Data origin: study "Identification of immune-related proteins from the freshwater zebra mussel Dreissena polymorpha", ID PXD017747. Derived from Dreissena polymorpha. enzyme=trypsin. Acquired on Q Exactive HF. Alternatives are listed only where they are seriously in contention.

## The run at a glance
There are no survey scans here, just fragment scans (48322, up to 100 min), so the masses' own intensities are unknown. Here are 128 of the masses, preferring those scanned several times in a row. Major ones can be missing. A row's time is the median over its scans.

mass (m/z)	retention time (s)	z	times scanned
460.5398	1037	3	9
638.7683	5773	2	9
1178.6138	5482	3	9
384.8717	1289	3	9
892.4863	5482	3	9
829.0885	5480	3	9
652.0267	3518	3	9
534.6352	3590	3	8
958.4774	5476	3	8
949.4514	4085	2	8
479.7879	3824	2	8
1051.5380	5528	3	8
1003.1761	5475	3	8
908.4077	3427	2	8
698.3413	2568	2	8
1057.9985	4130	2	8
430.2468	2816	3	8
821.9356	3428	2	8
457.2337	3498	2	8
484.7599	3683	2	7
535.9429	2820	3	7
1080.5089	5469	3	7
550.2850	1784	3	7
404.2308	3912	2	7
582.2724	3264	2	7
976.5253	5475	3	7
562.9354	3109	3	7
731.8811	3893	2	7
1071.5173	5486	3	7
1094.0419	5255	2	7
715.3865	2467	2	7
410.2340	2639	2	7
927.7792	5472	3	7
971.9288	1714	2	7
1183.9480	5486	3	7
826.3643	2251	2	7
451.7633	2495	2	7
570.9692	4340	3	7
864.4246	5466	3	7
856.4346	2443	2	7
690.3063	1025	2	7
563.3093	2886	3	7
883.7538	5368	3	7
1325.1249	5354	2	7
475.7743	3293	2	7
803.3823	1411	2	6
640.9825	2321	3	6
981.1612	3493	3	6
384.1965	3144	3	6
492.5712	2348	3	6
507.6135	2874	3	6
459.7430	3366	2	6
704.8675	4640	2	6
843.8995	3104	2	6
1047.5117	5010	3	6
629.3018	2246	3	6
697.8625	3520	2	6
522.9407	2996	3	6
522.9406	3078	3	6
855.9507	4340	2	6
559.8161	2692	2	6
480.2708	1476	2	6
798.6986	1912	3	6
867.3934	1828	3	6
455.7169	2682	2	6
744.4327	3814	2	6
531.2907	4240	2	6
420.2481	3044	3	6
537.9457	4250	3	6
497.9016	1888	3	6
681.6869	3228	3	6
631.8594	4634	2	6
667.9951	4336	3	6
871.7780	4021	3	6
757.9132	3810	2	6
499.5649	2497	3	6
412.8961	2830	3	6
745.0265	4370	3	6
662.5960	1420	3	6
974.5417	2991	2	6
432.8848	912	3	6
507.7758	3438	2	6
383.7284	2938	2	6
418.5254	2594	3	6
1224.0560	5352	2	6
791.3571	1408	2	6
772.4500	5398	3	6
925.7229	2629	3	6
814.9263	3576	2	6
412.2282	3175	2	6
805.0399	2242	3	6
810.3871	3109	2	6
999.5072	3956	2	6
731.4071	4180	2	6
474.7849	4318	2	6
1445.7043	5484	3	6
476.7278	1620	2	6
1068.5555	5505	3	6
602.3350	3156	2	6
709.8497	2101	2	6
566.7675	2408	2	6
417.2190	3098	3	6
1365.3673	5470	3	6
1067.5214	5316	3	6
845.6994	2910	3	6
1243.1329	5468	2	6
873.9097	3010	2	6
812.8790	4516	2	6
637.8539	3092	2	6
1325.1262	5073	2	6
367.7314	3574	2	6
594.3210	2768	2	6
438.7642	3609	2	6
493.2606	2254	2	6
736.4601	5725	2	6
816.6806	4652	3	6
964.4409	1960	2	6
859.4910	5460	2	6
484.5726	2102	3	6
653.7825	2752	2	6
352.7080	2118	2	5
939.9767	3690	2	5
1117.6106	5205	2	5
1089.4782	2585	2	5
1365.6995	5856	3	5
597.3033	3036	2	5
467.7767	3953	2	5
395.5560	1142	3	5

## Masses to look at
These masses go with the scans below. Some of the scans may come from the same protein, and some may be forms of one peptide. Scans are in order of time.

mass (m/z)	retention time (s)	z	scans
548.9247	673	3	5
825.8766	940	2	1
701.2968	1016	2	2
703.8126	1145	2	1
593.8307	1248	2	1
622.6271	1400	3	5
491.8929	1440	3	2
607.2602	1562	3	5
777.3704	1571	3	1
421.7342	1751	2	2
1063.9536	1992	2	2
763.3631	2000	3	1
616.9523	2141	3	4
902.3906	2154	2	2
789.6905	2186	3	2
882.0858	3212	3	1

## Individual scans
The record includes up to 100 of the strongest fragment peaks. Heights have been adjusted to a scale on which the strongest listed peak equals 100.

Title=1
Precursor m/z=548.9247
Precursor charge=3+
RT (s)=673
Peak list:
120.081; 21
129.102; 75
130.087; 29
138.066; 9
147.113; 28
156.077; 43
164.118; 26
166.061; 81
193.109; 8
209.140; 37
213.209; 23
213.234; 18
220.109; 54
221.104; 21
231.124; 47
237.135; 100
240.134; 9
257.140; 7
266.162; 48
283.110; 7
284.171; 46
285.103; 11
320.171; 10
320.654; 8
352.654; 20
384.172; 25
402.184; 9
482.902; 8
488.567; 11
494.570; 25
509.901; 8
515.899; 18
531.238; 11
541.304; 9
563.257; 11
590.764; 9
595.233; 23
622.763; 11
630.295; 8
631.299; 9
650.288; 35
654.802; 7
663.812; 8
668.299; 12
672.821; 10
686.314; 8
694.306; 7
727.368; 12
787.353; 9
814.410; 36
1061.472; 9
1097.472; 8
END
Best match: VHM(ox)YFHSGEEKHK
Confidence: 0.99
Alternative assignments: nothing close
Protein: Superoxide dismutase copper/zinc binding domain-containing protein (DPMN_117744, A0A9D4JL19)
Assignments: 120.081 is immonium F | 129.102 is y1-H2O | 130.087 is y1-NH3 | 147.113 is y1 | 209.140 is a2 | 237.135 is b2 | 266.162 is y2-H2O | 284.171 is y2 | 320.171 is b3-CH4SO | 384.172 is b3 | 515.899 is y12+++ | 541.304 is y4 | 595.233 is HM(ox)YF internal | 631.299 is y10++ | 694.306 is b5 | 727.368 is y6 | 814.410 is y7

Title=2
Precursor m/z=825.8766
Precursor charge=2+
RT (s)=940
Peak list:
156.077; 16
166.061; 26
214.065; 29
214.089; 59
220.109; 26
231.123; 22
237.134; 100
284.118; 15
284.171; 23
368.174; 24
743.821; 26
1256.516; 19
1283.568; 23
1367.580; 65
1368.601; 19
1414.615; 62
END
Best match: VHMYFHSGEEKHK with a sodium ion in place of a proton (+21.982 Da) (unlocalised)
Confidence: 0.40
Alternative assignments: another sequence or form, probability 0.60
Protein: Superoxide dismutase copper/zinc binding domain-containing protein (DPMN_117744, A0A9D4JL19), if the peptide is right
Assignments: 237.134 is b2 | 284.171 is y2 | 368.174 is b3 | 743.821 is b12-H2O++ | 1283.568 is y10 | 1367.580 is b11 | 1414.615 is y11

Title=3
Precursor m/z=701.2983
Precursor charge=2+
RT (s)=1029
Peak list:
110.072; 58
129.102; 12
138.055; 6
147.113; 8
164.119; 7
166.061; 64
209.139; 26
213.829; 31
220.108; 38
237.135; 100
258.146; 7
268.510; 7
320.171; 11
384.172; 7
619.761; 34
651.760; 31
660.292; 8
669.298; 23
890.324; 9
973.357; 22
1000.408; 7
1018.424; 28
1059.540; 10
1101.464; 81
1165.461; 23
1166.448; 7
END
Best match: VHM(ox)YFHSGEEK and a sodium ion in place of a proton (+21.982 Da), position not fixed by the fragments
Confidence: 0.40
Alternative assignments: another sequence or form, probability 0.60
Protein: Superoxide dismutase copper/zinc binding domain-containing protein (DPMN_117744, A0A9D4JL19), if the peptide is right
Assignments: 110.072 is immonium H | 129.102 is y1-H2O | 147.113 is y1 | 209.139 is a2 | 237.135 is b2 | 258.146 is y2-H2O | 320.171 is b3-CH4SO | 384.172 is b3 | 619.761 is y10-CH4SO++ | 651.760 is y10++ | 669.298 is parent-CH4SO++ | 1000.408 is y8-H2O | 1018.424 is y8 | 1101.464 is y9-CH4SO | 1165.461 is y9

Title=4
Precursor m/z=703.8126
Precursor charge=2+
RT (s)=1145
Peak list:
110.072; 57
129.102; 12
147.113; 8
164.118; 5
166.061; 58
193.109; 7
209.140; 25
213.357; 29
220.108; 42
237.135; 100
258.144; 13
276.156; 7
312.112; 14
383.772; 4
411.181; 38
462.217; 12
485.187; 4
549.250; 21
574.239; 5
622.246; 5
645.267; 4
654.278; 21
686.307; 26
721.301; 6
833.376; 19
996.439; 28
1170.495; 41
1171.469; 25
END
Best match: unassigned

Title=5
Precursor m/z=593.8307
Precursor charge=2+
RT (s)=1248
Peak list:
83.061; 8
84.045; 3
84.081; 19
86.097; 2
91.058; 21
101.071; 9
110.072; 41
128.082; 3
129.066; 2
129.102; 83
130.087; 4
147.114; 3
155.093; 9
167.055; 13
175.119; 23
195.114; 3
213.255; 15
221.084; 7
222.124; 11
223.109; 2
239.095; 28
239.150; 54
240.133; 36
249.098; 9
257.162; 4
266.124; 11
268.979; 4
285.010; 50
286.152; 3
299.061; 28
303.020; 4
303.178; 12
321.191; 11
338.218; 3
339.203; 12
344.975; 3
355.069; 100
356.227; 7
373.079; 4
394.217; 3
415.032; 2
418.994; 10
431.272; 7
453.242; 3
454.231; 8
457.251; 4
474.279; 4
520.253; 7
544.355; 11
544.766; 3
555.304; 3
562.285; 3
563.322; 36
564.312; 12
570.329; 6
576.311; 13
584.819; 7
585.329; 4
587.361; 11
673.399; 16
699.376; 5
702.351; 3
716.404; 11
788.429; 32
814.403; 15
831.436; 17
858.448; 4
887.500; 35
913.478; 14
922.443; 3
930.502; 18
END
Best match: QKVDELK(carb)QR
Confidence: 0.90
Alternative assignments: nothing close
Protein: Superoxide dismutase copper/zinc binding domain-containing protein (DPMN_117744, A0A9D4JL19)
Assignments: 84.045 is immonium E-H2O | 84.081 is immonium K-NH3 | 86.097 is immonium L/I | 101.071 is a1 | 175.119 is y1 | 239.150 is b2-H2O | 240.133 is b2-NH3 | 257.162 is b2 | 286.152 is y2-NH3 | 303.178 is y2 | 338.218 is b3-H2O | 339.203 is b3-NH3 | 356.227 is b3 | 453.242 is b4-H2O | 454.231 is b4-NH3 | 457.251 is y3-NH3 | 474.279 is y3 | 570.329 is y4-NH3 | 584.819 is parent-H2O++ | 587.361 is y4 | 699.376 is y5-NH3 | 716.404 is y5 | 814.403 is y6-NH3 | 831.436 is y6 | 913.478 is y7-NH3 | 930.502 is y7

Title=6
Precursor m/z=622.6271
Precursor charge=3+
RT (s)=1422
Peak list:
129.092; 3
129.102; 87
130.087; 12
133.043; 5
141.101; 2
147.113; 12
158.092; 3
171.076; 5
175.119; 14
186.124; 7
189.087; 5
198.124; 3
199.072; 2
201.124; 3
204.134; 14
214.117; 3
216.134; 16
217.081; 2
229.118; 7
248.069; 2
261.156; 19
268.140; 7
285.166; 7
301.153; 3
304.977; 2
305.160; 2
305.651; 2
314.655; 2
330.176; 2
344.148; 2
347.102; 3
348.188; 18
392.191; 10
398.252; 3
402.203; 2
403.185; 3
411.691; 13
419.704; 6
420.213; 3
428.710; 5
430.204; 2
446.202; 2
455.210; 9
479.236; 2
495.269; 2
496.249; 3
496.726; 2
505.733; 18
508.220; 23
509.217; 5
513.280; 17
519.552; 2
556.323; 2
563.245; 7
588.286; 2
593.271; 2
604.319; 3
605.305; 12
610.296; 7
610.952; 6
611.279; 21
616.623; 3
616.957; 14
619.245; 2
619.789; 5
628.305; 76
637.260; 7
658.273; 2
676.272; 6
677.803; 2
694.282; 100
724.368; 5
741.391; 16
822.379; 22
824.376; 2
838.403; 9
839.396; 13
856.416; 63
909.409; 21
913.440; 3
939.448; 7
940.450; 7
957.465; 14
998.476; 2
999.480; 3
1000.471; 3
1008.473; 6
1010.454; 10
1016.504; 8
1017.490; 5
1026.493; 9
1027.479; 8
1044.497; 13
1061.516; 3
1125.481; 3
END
Best match: QRLDDLDTSKGEC(cam)SGGK
Confidence: 0.99
Alternative assignments: nothing close
Protein: Superoxide dismutase copper/zinc binding domain-containing protein (DPMN_117744, A0A9D4JL19)
Assignments: 129.102 is y1-H2O | 130.087 is y1-NH3 | 133.043 is immonium C(cam) | 147.113 is y1 | 171.076 is TS-H2O internal | 186.124 is y2-H2O | 189.087 is TS internal | 198.124 is SK-H2O internal | 199.072 is DT-H2O internal | 201.124 is LD-CO internal | 204.134 is y2 | 216.134 is SK internal | 217.081 is DT internal | 229.118 is LD internal | 248.069 is C(cam)S internal | 261.156 is y3 | 268.140 is b2-NH3 | 285.166 is b2 | 305.651 is b5-H2O++ | 314.655 is b5++ | 330.176 is y4-H2O | 344.148 is LDD internal | 347.102 is GEC(cam) internal | 348.188 is y4 | 398.252 is b3 | 403.185 is y8-NH3++ | 411.691 is y8++ | 419.704 is b7-H2O++ | 428.710 is b7++ | 446.202 is y9-H2O++ | 455.210 is y9++ | 479.236 is b8++ | 495.269 is b4-H2O | 496.249 is b4-NH3 | 496.726 is y10-H2O++ | 505.733 is y10++ | 508.220 is y5 | 513.280 is b4 | 563.245 is y11++ | 610.296 is b5-H2O | 611.279 is b5-NH3 | 616.623 is parent-H2O+++ | 616.957 is parent-NH3+++ | 619.245 is y6-H2O | 619.789 is y12++ | 628.305 is b5 | 637.260 is y6 | 676.272 is y7-H2O | 694.282 is y7 | 724.368 is b6-NH3 | 741.391 is b6 | 822.379 is y8 | 838.403 is b7-H2O | 839.396 is b7-NH3 | 856.416 is b7 | 909.409 is y9 | 939.448 is b8-H2O | 940.450 is b8-H2O isotope | 957.465 is b8 | 1010.454 is y10 | 1016.504 is a9 | 1026.493 is b9-H2O | 1027.479 is b9-NH3 | 1044.497 is b9 | 1125.481 is y11

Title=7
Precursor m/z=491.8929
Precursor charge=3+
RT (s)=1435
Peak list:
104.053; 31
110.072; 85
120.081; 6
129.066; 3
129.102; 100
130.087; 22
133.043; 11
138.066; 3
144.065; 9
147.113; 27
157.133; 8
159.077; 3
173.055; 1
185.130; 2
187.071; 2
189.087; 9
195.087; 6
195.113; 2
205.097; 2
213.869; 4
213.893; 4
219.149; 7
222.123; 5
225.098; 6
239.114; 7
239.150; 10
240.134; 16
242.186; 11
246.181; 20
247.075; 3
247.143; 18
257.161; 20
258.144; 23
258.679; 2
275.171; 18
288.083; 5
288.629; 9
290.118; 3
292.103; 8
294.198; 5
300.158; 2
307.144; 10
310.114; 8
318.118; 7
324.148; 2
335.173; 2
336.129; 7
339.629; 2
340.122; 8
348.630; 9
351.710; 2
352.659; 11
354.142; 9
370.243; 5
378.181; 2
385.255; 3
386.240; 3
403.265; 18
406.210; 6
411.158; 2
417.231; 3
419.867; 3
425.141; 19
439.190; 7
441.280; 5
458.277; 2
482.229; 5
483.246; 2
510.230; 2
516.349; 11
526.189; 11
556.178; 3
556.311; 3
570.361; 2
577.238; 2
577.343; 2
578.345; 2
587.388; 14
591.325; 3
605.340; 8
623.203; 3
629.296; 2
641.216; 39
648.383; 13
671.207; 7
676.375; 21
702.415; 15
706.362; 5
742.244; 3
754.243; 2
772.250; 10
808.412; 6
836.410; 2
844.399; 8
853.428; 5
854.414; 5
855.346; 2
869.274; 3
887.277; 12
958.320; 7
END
Best match: DTHGDDMDALKQK
Confidence: 0.99
Alternative assignments: nothing close
Protein: Superoxide dismutase copper/zinc binding domain-containing protein (DPMN_117744, A0A9D4JL19)
Assignments: 104.053 is immonium M | 110.072 is immonium H | 129.102 is y1-H2O | 130.087 is y1-NH3 | 147.113 is y1 | 157.133 is AL-CO internal | 159.077 is DA-CO internal | 173.055 is GD internal | 185.130 is AL internal | 187.071 is DA internal | 189.087 is a2 | 195.087 is HG internal | 239.114 is TH internal | 242.186 is LK internal | 247.075 is DM internal | 257.161 is y2-H2O | 258.144 is y2-NH3 | 258.679 is y4++ | 275.171 is y2 | 288.083 is GDD internal | 294.198 is y5++ | 310.114 is HGD internal | 336.129 is b3-H2O | 351.710 is y6++ | 354.142 is b3 | 370.243 is LKQ internal | 385.255 is y3-H2O | 386.240 is y3-NH3 | 403.265 is y3 | 411.158 is b4 | 417.231 is y7++ | 419.867 is y11+++ | 425.141 is HGDD internal | 441.280 is ALKQ internal | 516.349 is y4 | 526.189 is b5 | 570.361 is y5-NH3 | 587.388 is y5 | 623.203 is b6-H2O | 629.296 is y11++ | 641.216 is b6 | 702.415 is y6 | 754.243 is b7-H2O | 772.250 is b7 | 869.274 is b8-H2O | 887.277 is b8 | 958.320 is b9

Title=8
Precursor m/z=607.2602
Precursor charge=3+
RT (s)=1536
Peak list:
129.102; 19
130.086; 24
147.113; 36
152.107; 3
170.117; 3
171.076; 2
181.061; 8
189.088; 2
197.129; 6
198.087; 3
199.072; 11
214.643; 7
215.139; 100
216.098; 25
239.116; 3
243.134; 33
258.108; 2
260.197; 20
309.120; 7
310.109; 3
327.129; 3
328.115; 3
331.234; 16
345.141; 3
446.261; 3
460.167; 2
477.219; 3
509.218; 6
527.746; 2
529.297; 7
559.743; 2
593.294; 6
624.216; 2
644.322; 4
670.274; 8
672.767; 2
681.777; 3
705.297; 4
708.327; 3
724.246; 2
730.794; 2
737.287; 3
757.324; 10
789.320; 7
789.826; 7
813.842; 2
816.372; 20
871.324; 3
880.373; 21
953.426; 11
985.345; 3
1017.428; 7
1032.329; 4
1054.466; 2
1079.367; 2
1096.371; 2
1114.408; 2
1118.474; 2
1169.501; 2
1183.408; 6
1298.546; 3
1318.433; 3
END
Best match: LESQEDTHGDDM(ox)DALK
Confidence: 0.99
Alternative assignments: nothing close
Protein: Superoxide dismutase copper/zinc binding domain-containing protein (DPMN_117744, A0A9D4JL19)
Assignments: 129.102 is y1-H2O | 130.086 is y1-NH3 | 147.113 is y1 | 198.087 is SQ-H2O internal | 215.139 is a2 | 216.098 is SQ internal | 239.116 is TH internal | 243.134 is b2 | 258.108 is QE internal | 260.197 is y2 | 327.129 is ESQ-H2O internal | 331.234 is y3 | 345.141 is ESQ internal | 446.261 is y4 | 460.167 is SQED internal | 477.219 is y9-CH4SO++ | 509.218 is y9++ | 527.746 is y10-CH4SO++ | 529.297 is y5-CH4SO | 559.743 is y10++ | 593.294 is y5 | 644.322 is y6-CH4SO | 672.767 is y12-H2O++ | 681.777 is y12++ | 708.327 is y6 | 737.287 is y13-NH3++ | 757.324 is y14-CH4SO++ | 789.320 is y14++ | 789.826 is y14++ isotope | 816.372 is y8-CH4SO | 880.373 is y8 | 953.426 is y9-CH4SO | 1017.428 is y9 | 1118.474 is y10 | 1169.501 is y11-CH4SO | 1298.546 is y12-CH4SO

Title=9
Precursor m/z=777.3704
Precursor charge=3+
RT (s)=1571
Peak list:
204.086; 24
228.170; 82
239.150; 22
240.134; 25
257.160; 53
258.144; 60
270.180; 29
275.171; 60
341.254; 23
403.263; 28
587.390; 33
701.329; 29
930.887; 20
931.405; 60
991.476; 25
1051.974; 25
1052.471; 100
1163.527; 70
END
Best match: unassigned

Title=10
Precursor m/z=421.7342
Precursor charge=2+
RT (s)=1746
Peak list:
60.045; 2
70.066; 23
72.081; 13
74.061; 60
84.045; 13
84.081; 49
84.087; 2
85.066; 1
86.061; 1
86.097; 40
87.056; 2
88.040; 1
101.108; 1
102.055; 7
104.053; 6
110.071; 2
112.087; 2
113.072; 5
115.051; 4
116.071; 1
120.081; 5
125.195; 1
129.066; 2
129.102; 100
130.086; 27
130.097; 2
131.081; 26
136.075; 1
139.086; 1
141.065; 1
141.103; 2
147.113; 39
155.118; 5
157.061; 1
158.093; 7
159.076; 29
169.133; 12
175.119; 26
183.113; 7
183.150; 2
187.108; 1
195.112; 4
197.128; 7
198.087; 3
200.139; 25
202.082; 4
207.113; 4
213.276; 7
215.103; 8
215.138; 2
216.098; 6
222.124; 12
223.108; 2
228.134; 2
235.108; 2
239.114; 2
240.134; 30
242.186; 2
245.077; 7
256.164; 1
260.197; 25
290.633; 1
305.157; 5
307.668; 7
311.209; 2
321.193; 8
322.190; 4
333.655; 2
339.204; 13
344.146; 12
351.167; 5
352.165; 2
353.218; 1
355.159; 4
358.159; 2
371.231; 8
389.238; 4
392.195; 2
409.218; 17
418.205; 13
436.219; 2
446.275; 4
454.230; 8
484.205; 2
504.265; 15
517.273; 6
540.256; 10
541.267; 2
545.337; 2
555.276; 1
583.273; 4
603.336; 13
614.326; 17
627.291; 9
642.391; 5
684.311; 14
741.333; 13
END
Best match: (pyro)-QKVDELK
Confidence: 0.99
Alternative assignments: nothing close
Protein: Superoxide dismutase copper/zinc binding domain-containing protein (DPMN_117744, A0A9D4JL19)
Assignments: 72.081 is immonium V | 84.045 is a1 | 84.081 is immonium K-NH3 | 86.097 is immonium L/I | 88.040 is immonium D | 101.108 is immonium K | 102.055 is immonium E | 129.102 is y1-H2O | 130.086 is y1-NH3 | 147.113 is y1 | 222.124 is b2-H2O | 223.108 is b2-NH3 | 240.134 is b2 | 242.186 is y2-H2O | 260.197 is y2 | 311.209 is a3 | 321.193 is b3-H2O | 339.204 is b3 | 344.146 is VDE internal | 358.159 is DEL internal | 371.231 is y3-H2O | 389.238 is y3 | 436.219 is b4-H2O | 454.230 is b4 | 504.265 is y4 | 555.276 is a5 | 583.273 is b5 | 603.336 is y5
Likely co-fragmented peptide: TGGSMSFR [z=2] - 159.076 is b2 | 175.119 is y1 | 216.098 is b3 | 322.190 is y2 | 409.218 is y3 | 540.256 is y4 | 627.291 is y5 | 684.311 is y6 | 741.333 is y7

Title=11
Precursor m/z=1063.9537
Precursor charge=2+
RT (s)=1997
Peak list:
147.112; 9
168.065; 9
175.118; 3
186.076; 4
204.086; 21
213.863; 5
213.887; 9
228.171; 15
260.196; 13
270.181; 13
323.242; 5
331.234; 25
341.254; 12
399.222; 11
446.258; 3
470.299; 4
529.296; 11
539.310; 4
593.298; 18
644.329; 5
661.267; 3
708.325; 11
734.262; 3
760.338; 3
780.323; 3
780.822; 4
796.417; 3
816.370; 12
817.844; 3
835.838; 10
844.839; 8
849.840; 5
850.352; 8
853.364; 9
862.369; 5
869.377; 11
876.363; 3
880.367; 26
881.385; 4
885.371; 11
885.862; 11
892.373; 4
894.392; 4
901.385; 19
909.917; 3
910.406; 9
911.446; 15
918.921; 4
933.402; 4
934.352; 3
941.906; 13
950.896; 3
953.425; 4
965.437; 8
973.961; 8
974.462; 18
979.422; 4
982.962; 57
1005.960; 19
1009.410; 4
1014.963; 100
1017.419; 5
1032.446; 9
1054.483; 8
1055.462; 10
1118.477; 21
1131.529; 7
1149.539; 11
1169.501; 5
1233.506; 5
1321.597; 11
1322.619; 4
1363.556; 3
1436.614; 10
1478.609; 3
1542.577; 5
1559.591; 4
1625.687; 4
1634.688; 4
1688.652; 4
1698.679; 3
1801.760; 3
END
Against scan 8, the neutral mass is about 307.13 Da heavier. The peaks in common include that scan's y2, y3, y4, y5, y6, y8, y9 and y10.
Best match: VKLES(ph)QEDTHGDDM(ox)DALK
Confidence: 0.98
Alternative assignments: nothing close
Protein: Superoxide dismutase copper/zinc binding domain-containing protein (DPMN_117744, A0A9D4JL19)
Assignments: 147.112 is y1 | 228.171 is b2 | 260.196 is y2 | 323.242 is b3-H2O | 331.234 is y3 | 341.254 is b3 | 446.258 is y4 | 470.299 is b4 | 529.296 is y5-CH4SO | 539.310 is b5-H3PO4 | 593.298 is y5 | 708.325 is y6 | 780.323 is y14-H3PO4++ | 780.822 is y14-H3PO4++ isotope | 796.417 is b7-H3PO4 | 816.370 is y8-CH4SO | 844.839 is y15-H3PO4++ | 849.840 is b15-H3PO4++ | 862.369 is y8-H2O | 880.367 is y8 | 885.371 is b16-H3PO4++ | 894.392 is b7 | 901.385 is y16-H3PO4++ | 911.446 is b8-H3PO4 | 934.352 is b16++ | 941.906 is b17-H3PO4++ | 953.425 is y9-CH4SO | 965.437 is y17-H3PO4++ | 1009.410 is b8 | 1014.963 is parent-H3PO4++ | 1017.419 is y9 | 1054.483 is y10-CH4SO | 1118.477 is y10 | 1149.539 is b10-H3PO4 | 1169.501 is y11-CH4SO | 1233.506 is y11 | 1321.597 is b12-H3PO4 | 1436.614 is b13-H3PO4 | 1688.652 is y15-H3PO4 | 1698.679 is b15-H3PO4 | 1801.760 is y16-H3PO4

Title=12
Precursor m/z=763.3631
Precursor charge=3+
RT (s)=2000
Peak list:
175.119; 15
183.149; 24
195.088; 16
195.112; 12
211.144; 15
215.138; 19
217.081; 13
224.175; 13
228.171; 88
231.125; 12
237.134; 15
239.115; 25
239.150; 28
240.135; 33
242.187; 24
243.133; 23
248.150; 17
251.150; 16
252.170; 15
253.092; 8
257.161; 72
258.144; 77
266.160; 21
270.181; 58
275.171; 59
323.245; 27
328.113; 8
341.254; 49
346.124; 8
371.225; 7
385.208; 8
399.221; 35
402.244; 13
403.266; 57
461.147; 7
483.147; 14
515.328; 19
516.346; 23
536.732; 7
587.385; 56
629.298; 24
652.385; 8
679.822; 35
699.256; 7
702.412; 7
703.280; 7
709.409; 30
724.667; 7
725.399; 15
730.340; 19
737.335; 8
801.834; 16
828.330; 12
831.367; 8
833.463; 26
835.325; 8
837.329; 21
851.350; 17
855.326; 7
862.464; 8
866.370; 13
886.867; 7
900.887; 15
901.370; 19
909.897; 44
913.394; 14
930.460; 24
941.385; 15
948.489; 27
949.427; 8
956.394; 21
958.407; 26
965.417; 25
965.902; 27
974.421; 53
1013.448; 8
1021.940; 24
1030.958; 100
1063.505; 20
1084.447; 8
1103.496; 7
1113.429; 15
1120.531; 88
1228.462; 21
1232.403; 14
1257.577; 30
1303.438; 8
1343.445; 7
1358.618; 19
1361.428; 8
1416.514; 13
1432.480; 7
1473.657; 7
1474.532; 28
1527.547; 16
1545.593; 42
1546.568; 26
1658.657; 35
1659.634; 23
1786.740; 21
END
Against scan 7, this peptide measures about 814.41 Da heavier. The peaks in common include that scan's y2, y3, y4, y5, y6 and y11++.
Best match: VKLESQ(deam)EDTHGDDMDALKQK
Confidence: 0.95
Alternative assignments: nothing close
Protein: Superoxide dismutase copper/zinc binding domain-containing protein (DPMN_117744, A0A9D4JL19)
Assignments: 195.088 is HG internal | 211.144 is b2-NH3 | 215.138 is LE-CO internal | 217.081 is ES internal | 228.171 is b2 | 239.115 is TH internal | 242.187 is KL internal | 243.133 is LE internal | 257.161 is y2-H2O | 258.144 is y2-NH3 | 275.171 is y2 | 323.245 is b3-H2O | 328.113 is ESQ(deam)-H2O internal | 341.254 is b3 | 346.124 is ESQ(deam) internal | 403.266 is y3 | 516.346 is y4 | 587.385 is y5 | 629.298 is y11++ | 679.822 is y12++ | 702.412 is y6 | 730.340 is y19+++ | 737.335 is y13++ | 833.463 is y7 | 851.350 is b15++ | 866.370 is y15++ | 886.867 is b16++ | 900.887 is y16-H2O++ | 901.370 is y16-NH3++ | 909.897 is y16++ | 930.460 is y8-H2O | 948.489 is y8 | 965.417 is y17-H2O++ | 965.902 is y17-NH3++ | 974.421 is y17++ | 1021.940 is y18-H2O++ | 1030.958 is y18++ | 1063.505 is y9 | 1103.496 is y10-NH3 | 1120.531 is y10 | 1257.577 is y11 | 1358.618 is y12 | 1473.657 is y13

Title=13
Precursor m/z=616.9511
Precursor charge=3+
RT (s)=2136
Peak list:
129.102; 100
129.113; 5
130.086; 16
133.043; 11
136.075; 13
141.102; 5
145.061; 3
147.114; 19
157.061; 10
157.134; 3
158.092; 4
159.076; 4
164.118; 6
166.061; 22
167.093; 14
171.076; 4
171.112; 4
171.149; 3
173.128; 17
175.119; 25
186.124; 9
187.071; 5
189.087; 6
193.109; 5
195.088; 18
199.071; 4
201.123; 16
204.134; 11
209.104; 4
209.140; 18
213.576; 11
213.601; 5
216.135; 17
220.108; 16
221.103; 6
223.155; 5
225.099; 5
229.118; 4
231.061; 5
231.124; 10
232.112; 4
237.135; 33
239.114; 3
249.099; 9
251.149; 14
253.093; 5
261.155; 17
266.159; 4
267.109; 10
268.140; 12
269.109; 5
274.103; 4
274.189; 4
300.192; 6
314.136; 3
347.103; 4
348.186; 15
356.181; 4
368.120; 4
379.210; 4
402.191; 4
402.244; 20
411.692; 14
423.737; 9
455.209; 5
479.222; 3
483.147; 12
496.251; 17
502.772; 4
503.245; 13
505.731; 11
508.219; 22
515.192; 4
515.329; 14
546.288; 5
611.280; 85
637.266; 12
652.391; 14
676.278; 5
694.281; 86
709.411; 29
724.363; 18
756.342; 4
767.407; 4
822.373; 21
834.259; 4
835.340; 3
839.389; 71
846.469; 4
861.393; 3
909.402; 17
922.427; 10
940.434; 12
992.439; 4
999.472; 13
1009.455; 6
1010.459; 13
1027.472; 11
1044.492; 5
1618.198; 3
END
Compared with scan 6, this peptide measures about 17.03 Da lighter. The peaks in common include scan 6's y6, y7, y8, y8++, y9, y9++, y10 and y10++. Moved by the same mass: that scan's b2 to 268.140, b4 to 496.251, b5 to 611.280, b6 to 724.363, b7 to 839.389.
Best match: (pyro)-QRLDDLDTSKGEC(cam)SGGK
Confidence: 0.99
Alternative assignments: nothing close
Protein: Superoxide dismutase copper/zinc binding domain-containing protein (DPMN_117744, A0A9D4JL19)
Assignments: 129.102 is y1-H2O | 129.113 is immonium R | 130.086 is y1-NH3 | 133.043 is immonium C(cam) | 145.061 is SG internal | 147.114 is y1 | 159.076 is GE-CO internal | 171.076 is TS-H2O internal | 186.124 is y2-H2O | 187.071 is GE internal | 189.087 is TS internal | 201.123 is LD-CO internal | 204.134 is y2 | 216.135 is SK internal | 229.118 is LD internal | 231.061 is DD internal | 261.155 is y3 | 268.140 is b2 | 347.103 is GEC(cam) internal | 348.186 is y4 | 411.692 is y8++ | 455.209 is y9++ | 479.222 is b4-NH3 | 496.251 is b4 | 505.731 is y10++ | 508.219 is y5 | 611.280 is b5 | 637.266 is y6 | 676.278 is y7-H2O | 694.281 is y7 | 724.363 is b6 | 822.373 is y8 | 839.389 is b7 | 909.402 is y9 | 922.427 is b8-H2O | 940.434 is b8 | 992.439 is y10-H2O | 999.472 is a9 | 1009.455 is b9-H2O | 1010.459 is y10 | 1027.472 is b9

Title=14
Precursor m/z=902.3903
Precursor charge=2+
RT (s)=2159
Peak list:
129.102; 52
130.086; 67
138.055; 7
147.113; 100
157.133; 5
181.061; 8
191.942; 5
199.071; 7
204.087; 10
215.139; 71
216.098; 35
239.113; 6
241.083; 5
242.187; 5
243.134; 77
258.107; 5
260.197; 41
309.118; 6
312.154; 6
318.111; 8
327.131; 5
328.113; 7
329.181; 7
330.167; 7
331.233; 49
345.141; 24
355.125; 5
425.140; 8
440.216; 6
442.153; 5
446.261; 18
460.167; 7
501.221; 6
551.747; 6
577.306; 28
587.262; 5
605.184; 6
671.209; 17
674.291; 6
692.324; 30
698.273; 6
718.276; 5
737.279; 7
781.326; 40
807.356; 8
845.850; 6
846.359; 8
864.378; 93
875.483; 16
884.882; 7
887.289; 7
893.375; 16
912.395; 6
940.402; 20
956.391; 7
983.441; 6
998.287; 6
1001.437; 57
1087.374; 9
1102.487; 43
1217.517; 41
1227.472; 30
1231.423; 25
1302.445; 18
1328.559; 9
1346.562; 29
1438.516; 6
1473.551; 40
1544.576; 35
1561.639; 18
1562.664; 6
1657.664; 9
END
Relative to scan 8, the neutral mass is about 15.99 Da lighter. Shared peaks include scan 8's b2, y1, y2, y3 and y4. Moved by the same mass, divided by the ion's charge: scan 8's y5 to 577.306, y6 to 692.324, y8 to 864.378, y9 to 1001.437, y9++ to 501.221.
Best match: LESQEDTHGDDMDALK
Confidence: 0.99
Alternative assignments: nothing close
Protein: Superoxide dismutase copper/zinc binding domain-containing protein (DPMN_117744, A0A9D4JL19)
Assignments: 129.102 is y1-H2O | 130.086 is y1-NH3 | 147.113 is y1 | 215.139 is a2 | 216.098 is SQ internal | 239.113 is TH internal | 242.187 is y2-H2O | 243.134 is b2 | 258.107 is QE internal | 260.197 is y2 | 312.154 is b3-H2O | 318.111 is MDA internal | 327.131 is ESQ-H2O internal | 330.167 is b3 | 331.233 is y3 | 345.141 is ESQ internal | 425.140 is HGDD internal | 440.216 is b4-H2O | 446.261 is y4 | 460.167 is SQED internal | 501.221 is y9++ | 551.747 is y10++ | 577.306 is y5 | 587.262 is b5 | 692.324 is y6 | 737.279 is b13++ | 781.326 is y14++ | 807.356 is y7 | 845.850 is y15++ | 846.359 is y8-H2O | 864.378 is y8 | 893.375 is parent-H2O++ | 940.402 is b8 | 1001.437 is y9 | 1102.487 is y10 | 1217.517 is y11 | 1227.472 is b11 | 1328.559 is y12-H2O | 1346.562 is y12 | 1473.551 is b13 | 1544.576 is b14 | 1561.639 is y14 | 1657.664 is b15

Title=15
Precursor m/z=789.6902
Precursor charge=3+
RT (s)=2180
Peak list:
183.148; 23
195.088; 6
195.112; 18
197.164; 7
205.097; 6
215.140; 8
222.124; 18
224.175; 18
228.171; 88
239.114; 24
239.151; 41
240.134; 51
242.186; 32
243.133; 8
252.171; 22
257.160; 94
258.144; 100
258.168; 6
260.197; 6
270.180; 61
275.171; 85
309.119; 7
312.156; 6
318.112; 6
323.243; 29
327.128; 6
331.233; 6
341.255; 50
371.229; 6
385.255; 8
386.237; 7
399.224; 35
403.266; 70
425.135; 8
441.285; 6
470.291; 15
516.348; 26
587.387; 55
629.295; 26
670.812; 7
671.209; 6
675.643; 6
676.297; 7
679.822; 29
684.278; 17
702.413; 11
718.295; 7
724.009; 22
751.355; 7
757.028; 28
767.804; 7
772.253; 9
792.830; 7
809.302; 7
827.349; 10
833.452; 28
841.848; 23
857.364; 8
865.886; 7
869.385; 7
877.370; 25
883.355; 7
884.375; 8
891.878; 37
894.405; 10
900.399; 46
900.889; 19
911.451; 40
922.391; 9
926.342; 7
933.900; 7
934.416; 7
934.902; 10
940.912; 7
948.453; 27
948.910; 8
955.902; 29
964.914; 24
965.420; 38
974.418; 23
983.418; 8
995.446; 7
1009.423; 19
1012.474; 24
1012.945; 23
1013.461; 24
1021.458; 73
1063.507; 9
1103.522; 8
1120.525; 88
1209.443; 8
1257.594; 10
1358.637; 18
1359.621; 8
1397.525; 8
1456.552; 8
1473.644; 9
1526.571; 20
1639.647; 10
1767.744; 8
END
Compared with scan 12, this peptide measures about 78.98 Da heavier. Shared peaks include that scan's y6, y7, y9, y10, y11, y11++, y12 and y12++.
Best match: VKLES(ph)QEDTHGDDMDALKQK
Confidence: 0.98
Alternative assignments: nothing close
Protein: Superoxide dismutase copper/zinc binding domain-containing protein (DPMN_117744, A0A9D4JL19)
Assignments: 195.088 is HG internal | 215.140 is LE-CO internal | 228.171 is b2 | 239.114 is TH internal | 242.186 is KL internal | 243.133 is LE internal | 257.160 is y2-H2O | 258.144 is y2-NH3 | 275.171 is y2 | 318.112 is MDA internal | 323.243 is b3-H2O | 341.255 is b3 | 371.229 is KLE internal | 385.255 is y3-H2O | 386.237 is y3-NH3 | 403.266 is y3 | 441.285 is ALKQ internal | 516.348 is y4 | 587.387 is y5 | 629.295 is y11++ | 670.812 is y12-H2O++ | 679.822 is y12++ | 702.413 is y6 | 757.028 is parent-H3PO4+++ | 767.804 is b13++ | 833.452 is y7 | 841.848 is b15-H3PO4++ | 857.364 is y15-NH3++ | 865.886 is y15++ | 877.370 is b7-NH3 | 894.405 is b7 | 900.399 is y16-H3PO4++ | 911.451 is b8-H3PO4 | 964.914 is y17-H3PO4++ | 965.420 is y17-H3PO4++ isotope | 1009.423 is b8 | 1021.458 is y18-H3PO4++ | 1063.507 is y9 | 1120.525 is y10 | 1257.594 is y11 | 1358.637 is y12

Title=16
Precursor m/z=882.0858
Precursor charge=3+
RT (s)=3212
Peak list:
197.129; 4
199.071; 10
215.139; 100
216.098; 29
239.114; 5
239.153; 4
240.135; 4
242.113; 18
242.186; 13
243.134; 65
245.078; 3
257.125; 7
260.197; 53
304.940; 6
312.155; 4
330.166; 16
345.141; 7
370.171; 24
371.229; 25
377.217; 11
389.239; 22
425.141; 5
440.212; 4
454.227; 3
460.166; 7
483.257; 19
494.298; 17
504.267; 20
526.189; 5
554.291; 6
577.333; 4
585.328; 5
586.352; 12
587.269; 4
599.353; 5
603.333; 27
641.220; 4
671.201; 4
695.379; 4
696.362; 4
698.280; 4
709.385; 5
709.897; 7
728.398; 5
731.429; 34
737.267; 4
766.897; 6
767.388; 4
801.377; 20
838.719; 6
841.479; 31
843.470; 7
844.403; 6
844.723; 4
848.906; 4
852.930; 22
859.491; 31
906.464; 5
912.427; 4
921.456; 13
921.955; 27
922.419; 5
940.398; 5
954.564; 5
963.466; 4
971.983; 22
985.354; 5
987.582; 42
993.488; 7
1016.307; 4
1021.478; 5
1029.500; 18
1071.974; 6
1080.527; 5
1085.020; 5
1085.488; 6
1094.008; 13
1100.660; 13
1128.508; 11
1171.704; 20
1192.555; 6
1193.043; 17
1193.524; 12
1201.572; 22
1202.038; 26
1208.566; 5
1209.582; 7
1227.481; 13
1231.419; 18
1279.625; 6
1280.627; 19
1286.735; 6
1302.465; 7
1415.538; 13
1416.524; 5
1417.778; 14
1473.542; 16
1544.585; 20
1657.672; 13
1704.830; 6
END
Relative to scan 14, this peptide measures about 840.47 Da heavier. Shared peaks include scan 14's b5, b8, b11, b13, b13++, b14, b15 and y2. Moved by the same mass: that scan's y1 to 987.582 (y8 here), y3 to 1171.704 (y10 here), y4 to 1286.735 (y11 here), y5 to 1417.778 (y12 here), y8 to 1704.830 (y15 here).
Best match: LESQEDTHGDDMDALKQKVDELK
Confidence: 0.99
Alternative assignments: nothing close
Protein: Superoxide dismutase copper/zinc binding domain-containing protein (DPMN_117744, A0A9D4JL19)
Assignments: 215.139 is a2 | 216.098 is SQ internal | 239.114 is TH internal | 242.186 is y2-H2O | 243.134 is b2 | 245.078 is ED internal | 260.197 is y2 | 312.155 is b3-H2O | 330.166 is b3 | 345.141 is ESQ internal | 371.229 is y3-H2O | 389.239 is y3 | 425.141 is HGDD internal | 440.212 is b4-H2O | 460.166 is SQED internal | 494.298 is y8++ | 504.267 is y4 | 585.328 is y5-H2O | 586.352 is y10++ | 587.269 is b5 | 603.333 is y5 | 709.385 is y12++ | 731.429 is y6 | 737.267 is b13++ | 766.897 is y13++ | 801.377 is y21+++ | 841.479 is y7-H2O | 844.403 is y15-NH3++ | 852.930 is y15++ | 859.491 is y7 | 921.456 is y16++ | 921.955 is y16++ isotope | 940.398 is b8 | 963.466 is y17-NH3++ | 971.983 is y17++ | 987.582 is y8 | 1021.478 is b18++ | 1029.500 is y18++ | 1085.020 is y19-H2O++ | 1085.488 is y19-NH3++ | 1094.008 is y19++ | 1100.660 is y9 | 1128.508 is b20++ | 1171.704 is y10 | 1192.555 is y21-H2O++ | 1193.043 is b21++ | 1201.572 is y21++ | 1227.481 is b11 | 1286.735 is y11 | 1417.778 is y12 | 1473.542 is b13 | 1544.585 is b14 | 1657.672 is b15 | 1704.830 is y15

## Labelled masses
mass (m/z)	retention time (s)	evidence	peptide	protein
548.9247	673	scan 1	VHM(ox)YFHSGEEKHK	Superoxide dismutase copper/zinc binding domain-containing protein (A0A9D4JL19)
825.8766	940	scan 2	VHMYFHSGEEKHK + a sodium ion in place of a proton (+21.982 Da) (site open) (only a guess)	Superoxide dismutase copper/zinc binding domain-containing protein (A0A9D4JL19), if the peptide is right
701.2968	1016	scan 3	VHM(ox)YFHSGEEK and a sodium ion in place of a proton (+21.982 Da), position not fixed by the fragments (only a guess)	Superoxide dismutase copper/zinc binding domain-containing protein (A0A9D4JL19), if the peptide is right
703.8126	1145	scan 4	unknown	-
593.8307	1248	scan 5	QKVDELK(carb)QR	Superoxide dismutase copper/zinc binding domain-containing protein (A0A9D4JL19)
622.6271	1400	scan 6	QRLDDLDTSKGEC(cam)SGGK	Superoxide dismutase copper/zinc binding domain-containing protein (A0A9D4JL19)
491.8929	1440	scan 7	DTHGDDMDALKQK	Superoxide dismutase copper/zinc binding domain-containing protein (A0A9D4JL19)
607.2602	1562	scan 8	LESQEDTHGDDM(ox)DALK	Superoxide dismutase copper/zinc binding domain-containing protein (A0A9D4JL19)
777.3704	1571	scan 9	unknown	-
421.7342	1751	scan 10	(pyro)-QKVDELK	Superoxide dismutase copper/zinc binding domain-containing protein (A0A9D4JL19)
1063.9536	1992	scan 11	VKLES(ph)QEDTHGDDM(ox)DALK	Superoxide dismutase copper/zinc binding domain-containing protein (A0A9D4JL19)
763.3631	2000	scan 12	VKLESQ(deam)EDTHGDDMDALKQK	Superoxide dismutase copper/zinc binding domain-containing protein (A0A9D4JL19)
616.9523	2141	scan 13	(pyro)-QRLDDLDTSKGEC(cam)SGGK	Superoxide dismutase copper/zinc binding domain-containing protein (A0A9D4JL19)
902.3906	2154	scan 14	LESQEDTHGDDMDALK	Superoxide dismutase copper/zinc binding domain-containing protein (A0A9D4JL19)
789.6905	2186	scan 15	VKLES(ph)QEDTHGDDMDALKQK	Superoxide dismutase copper/zinc binding domain-containing protein (A0A9D4JL19)
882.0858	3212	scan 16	LESQEDTHGDDMDALKQKVDELK	Superoxide dismutase copper/zinc binding domain-containing protein (A0A9D4JL19)

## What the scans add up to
- Scans 1, 5, 6, 7, 8, 10, 11, 12, 13, 14, 15 and 16: 9 peptides of Superoxide dismutase copper/zinc binding domain-containing protein (DPMN_117744, A0A9D4JL19). These scans cover residues 36-90 of its 268 residues. Scans 2 and 3 may belong here too.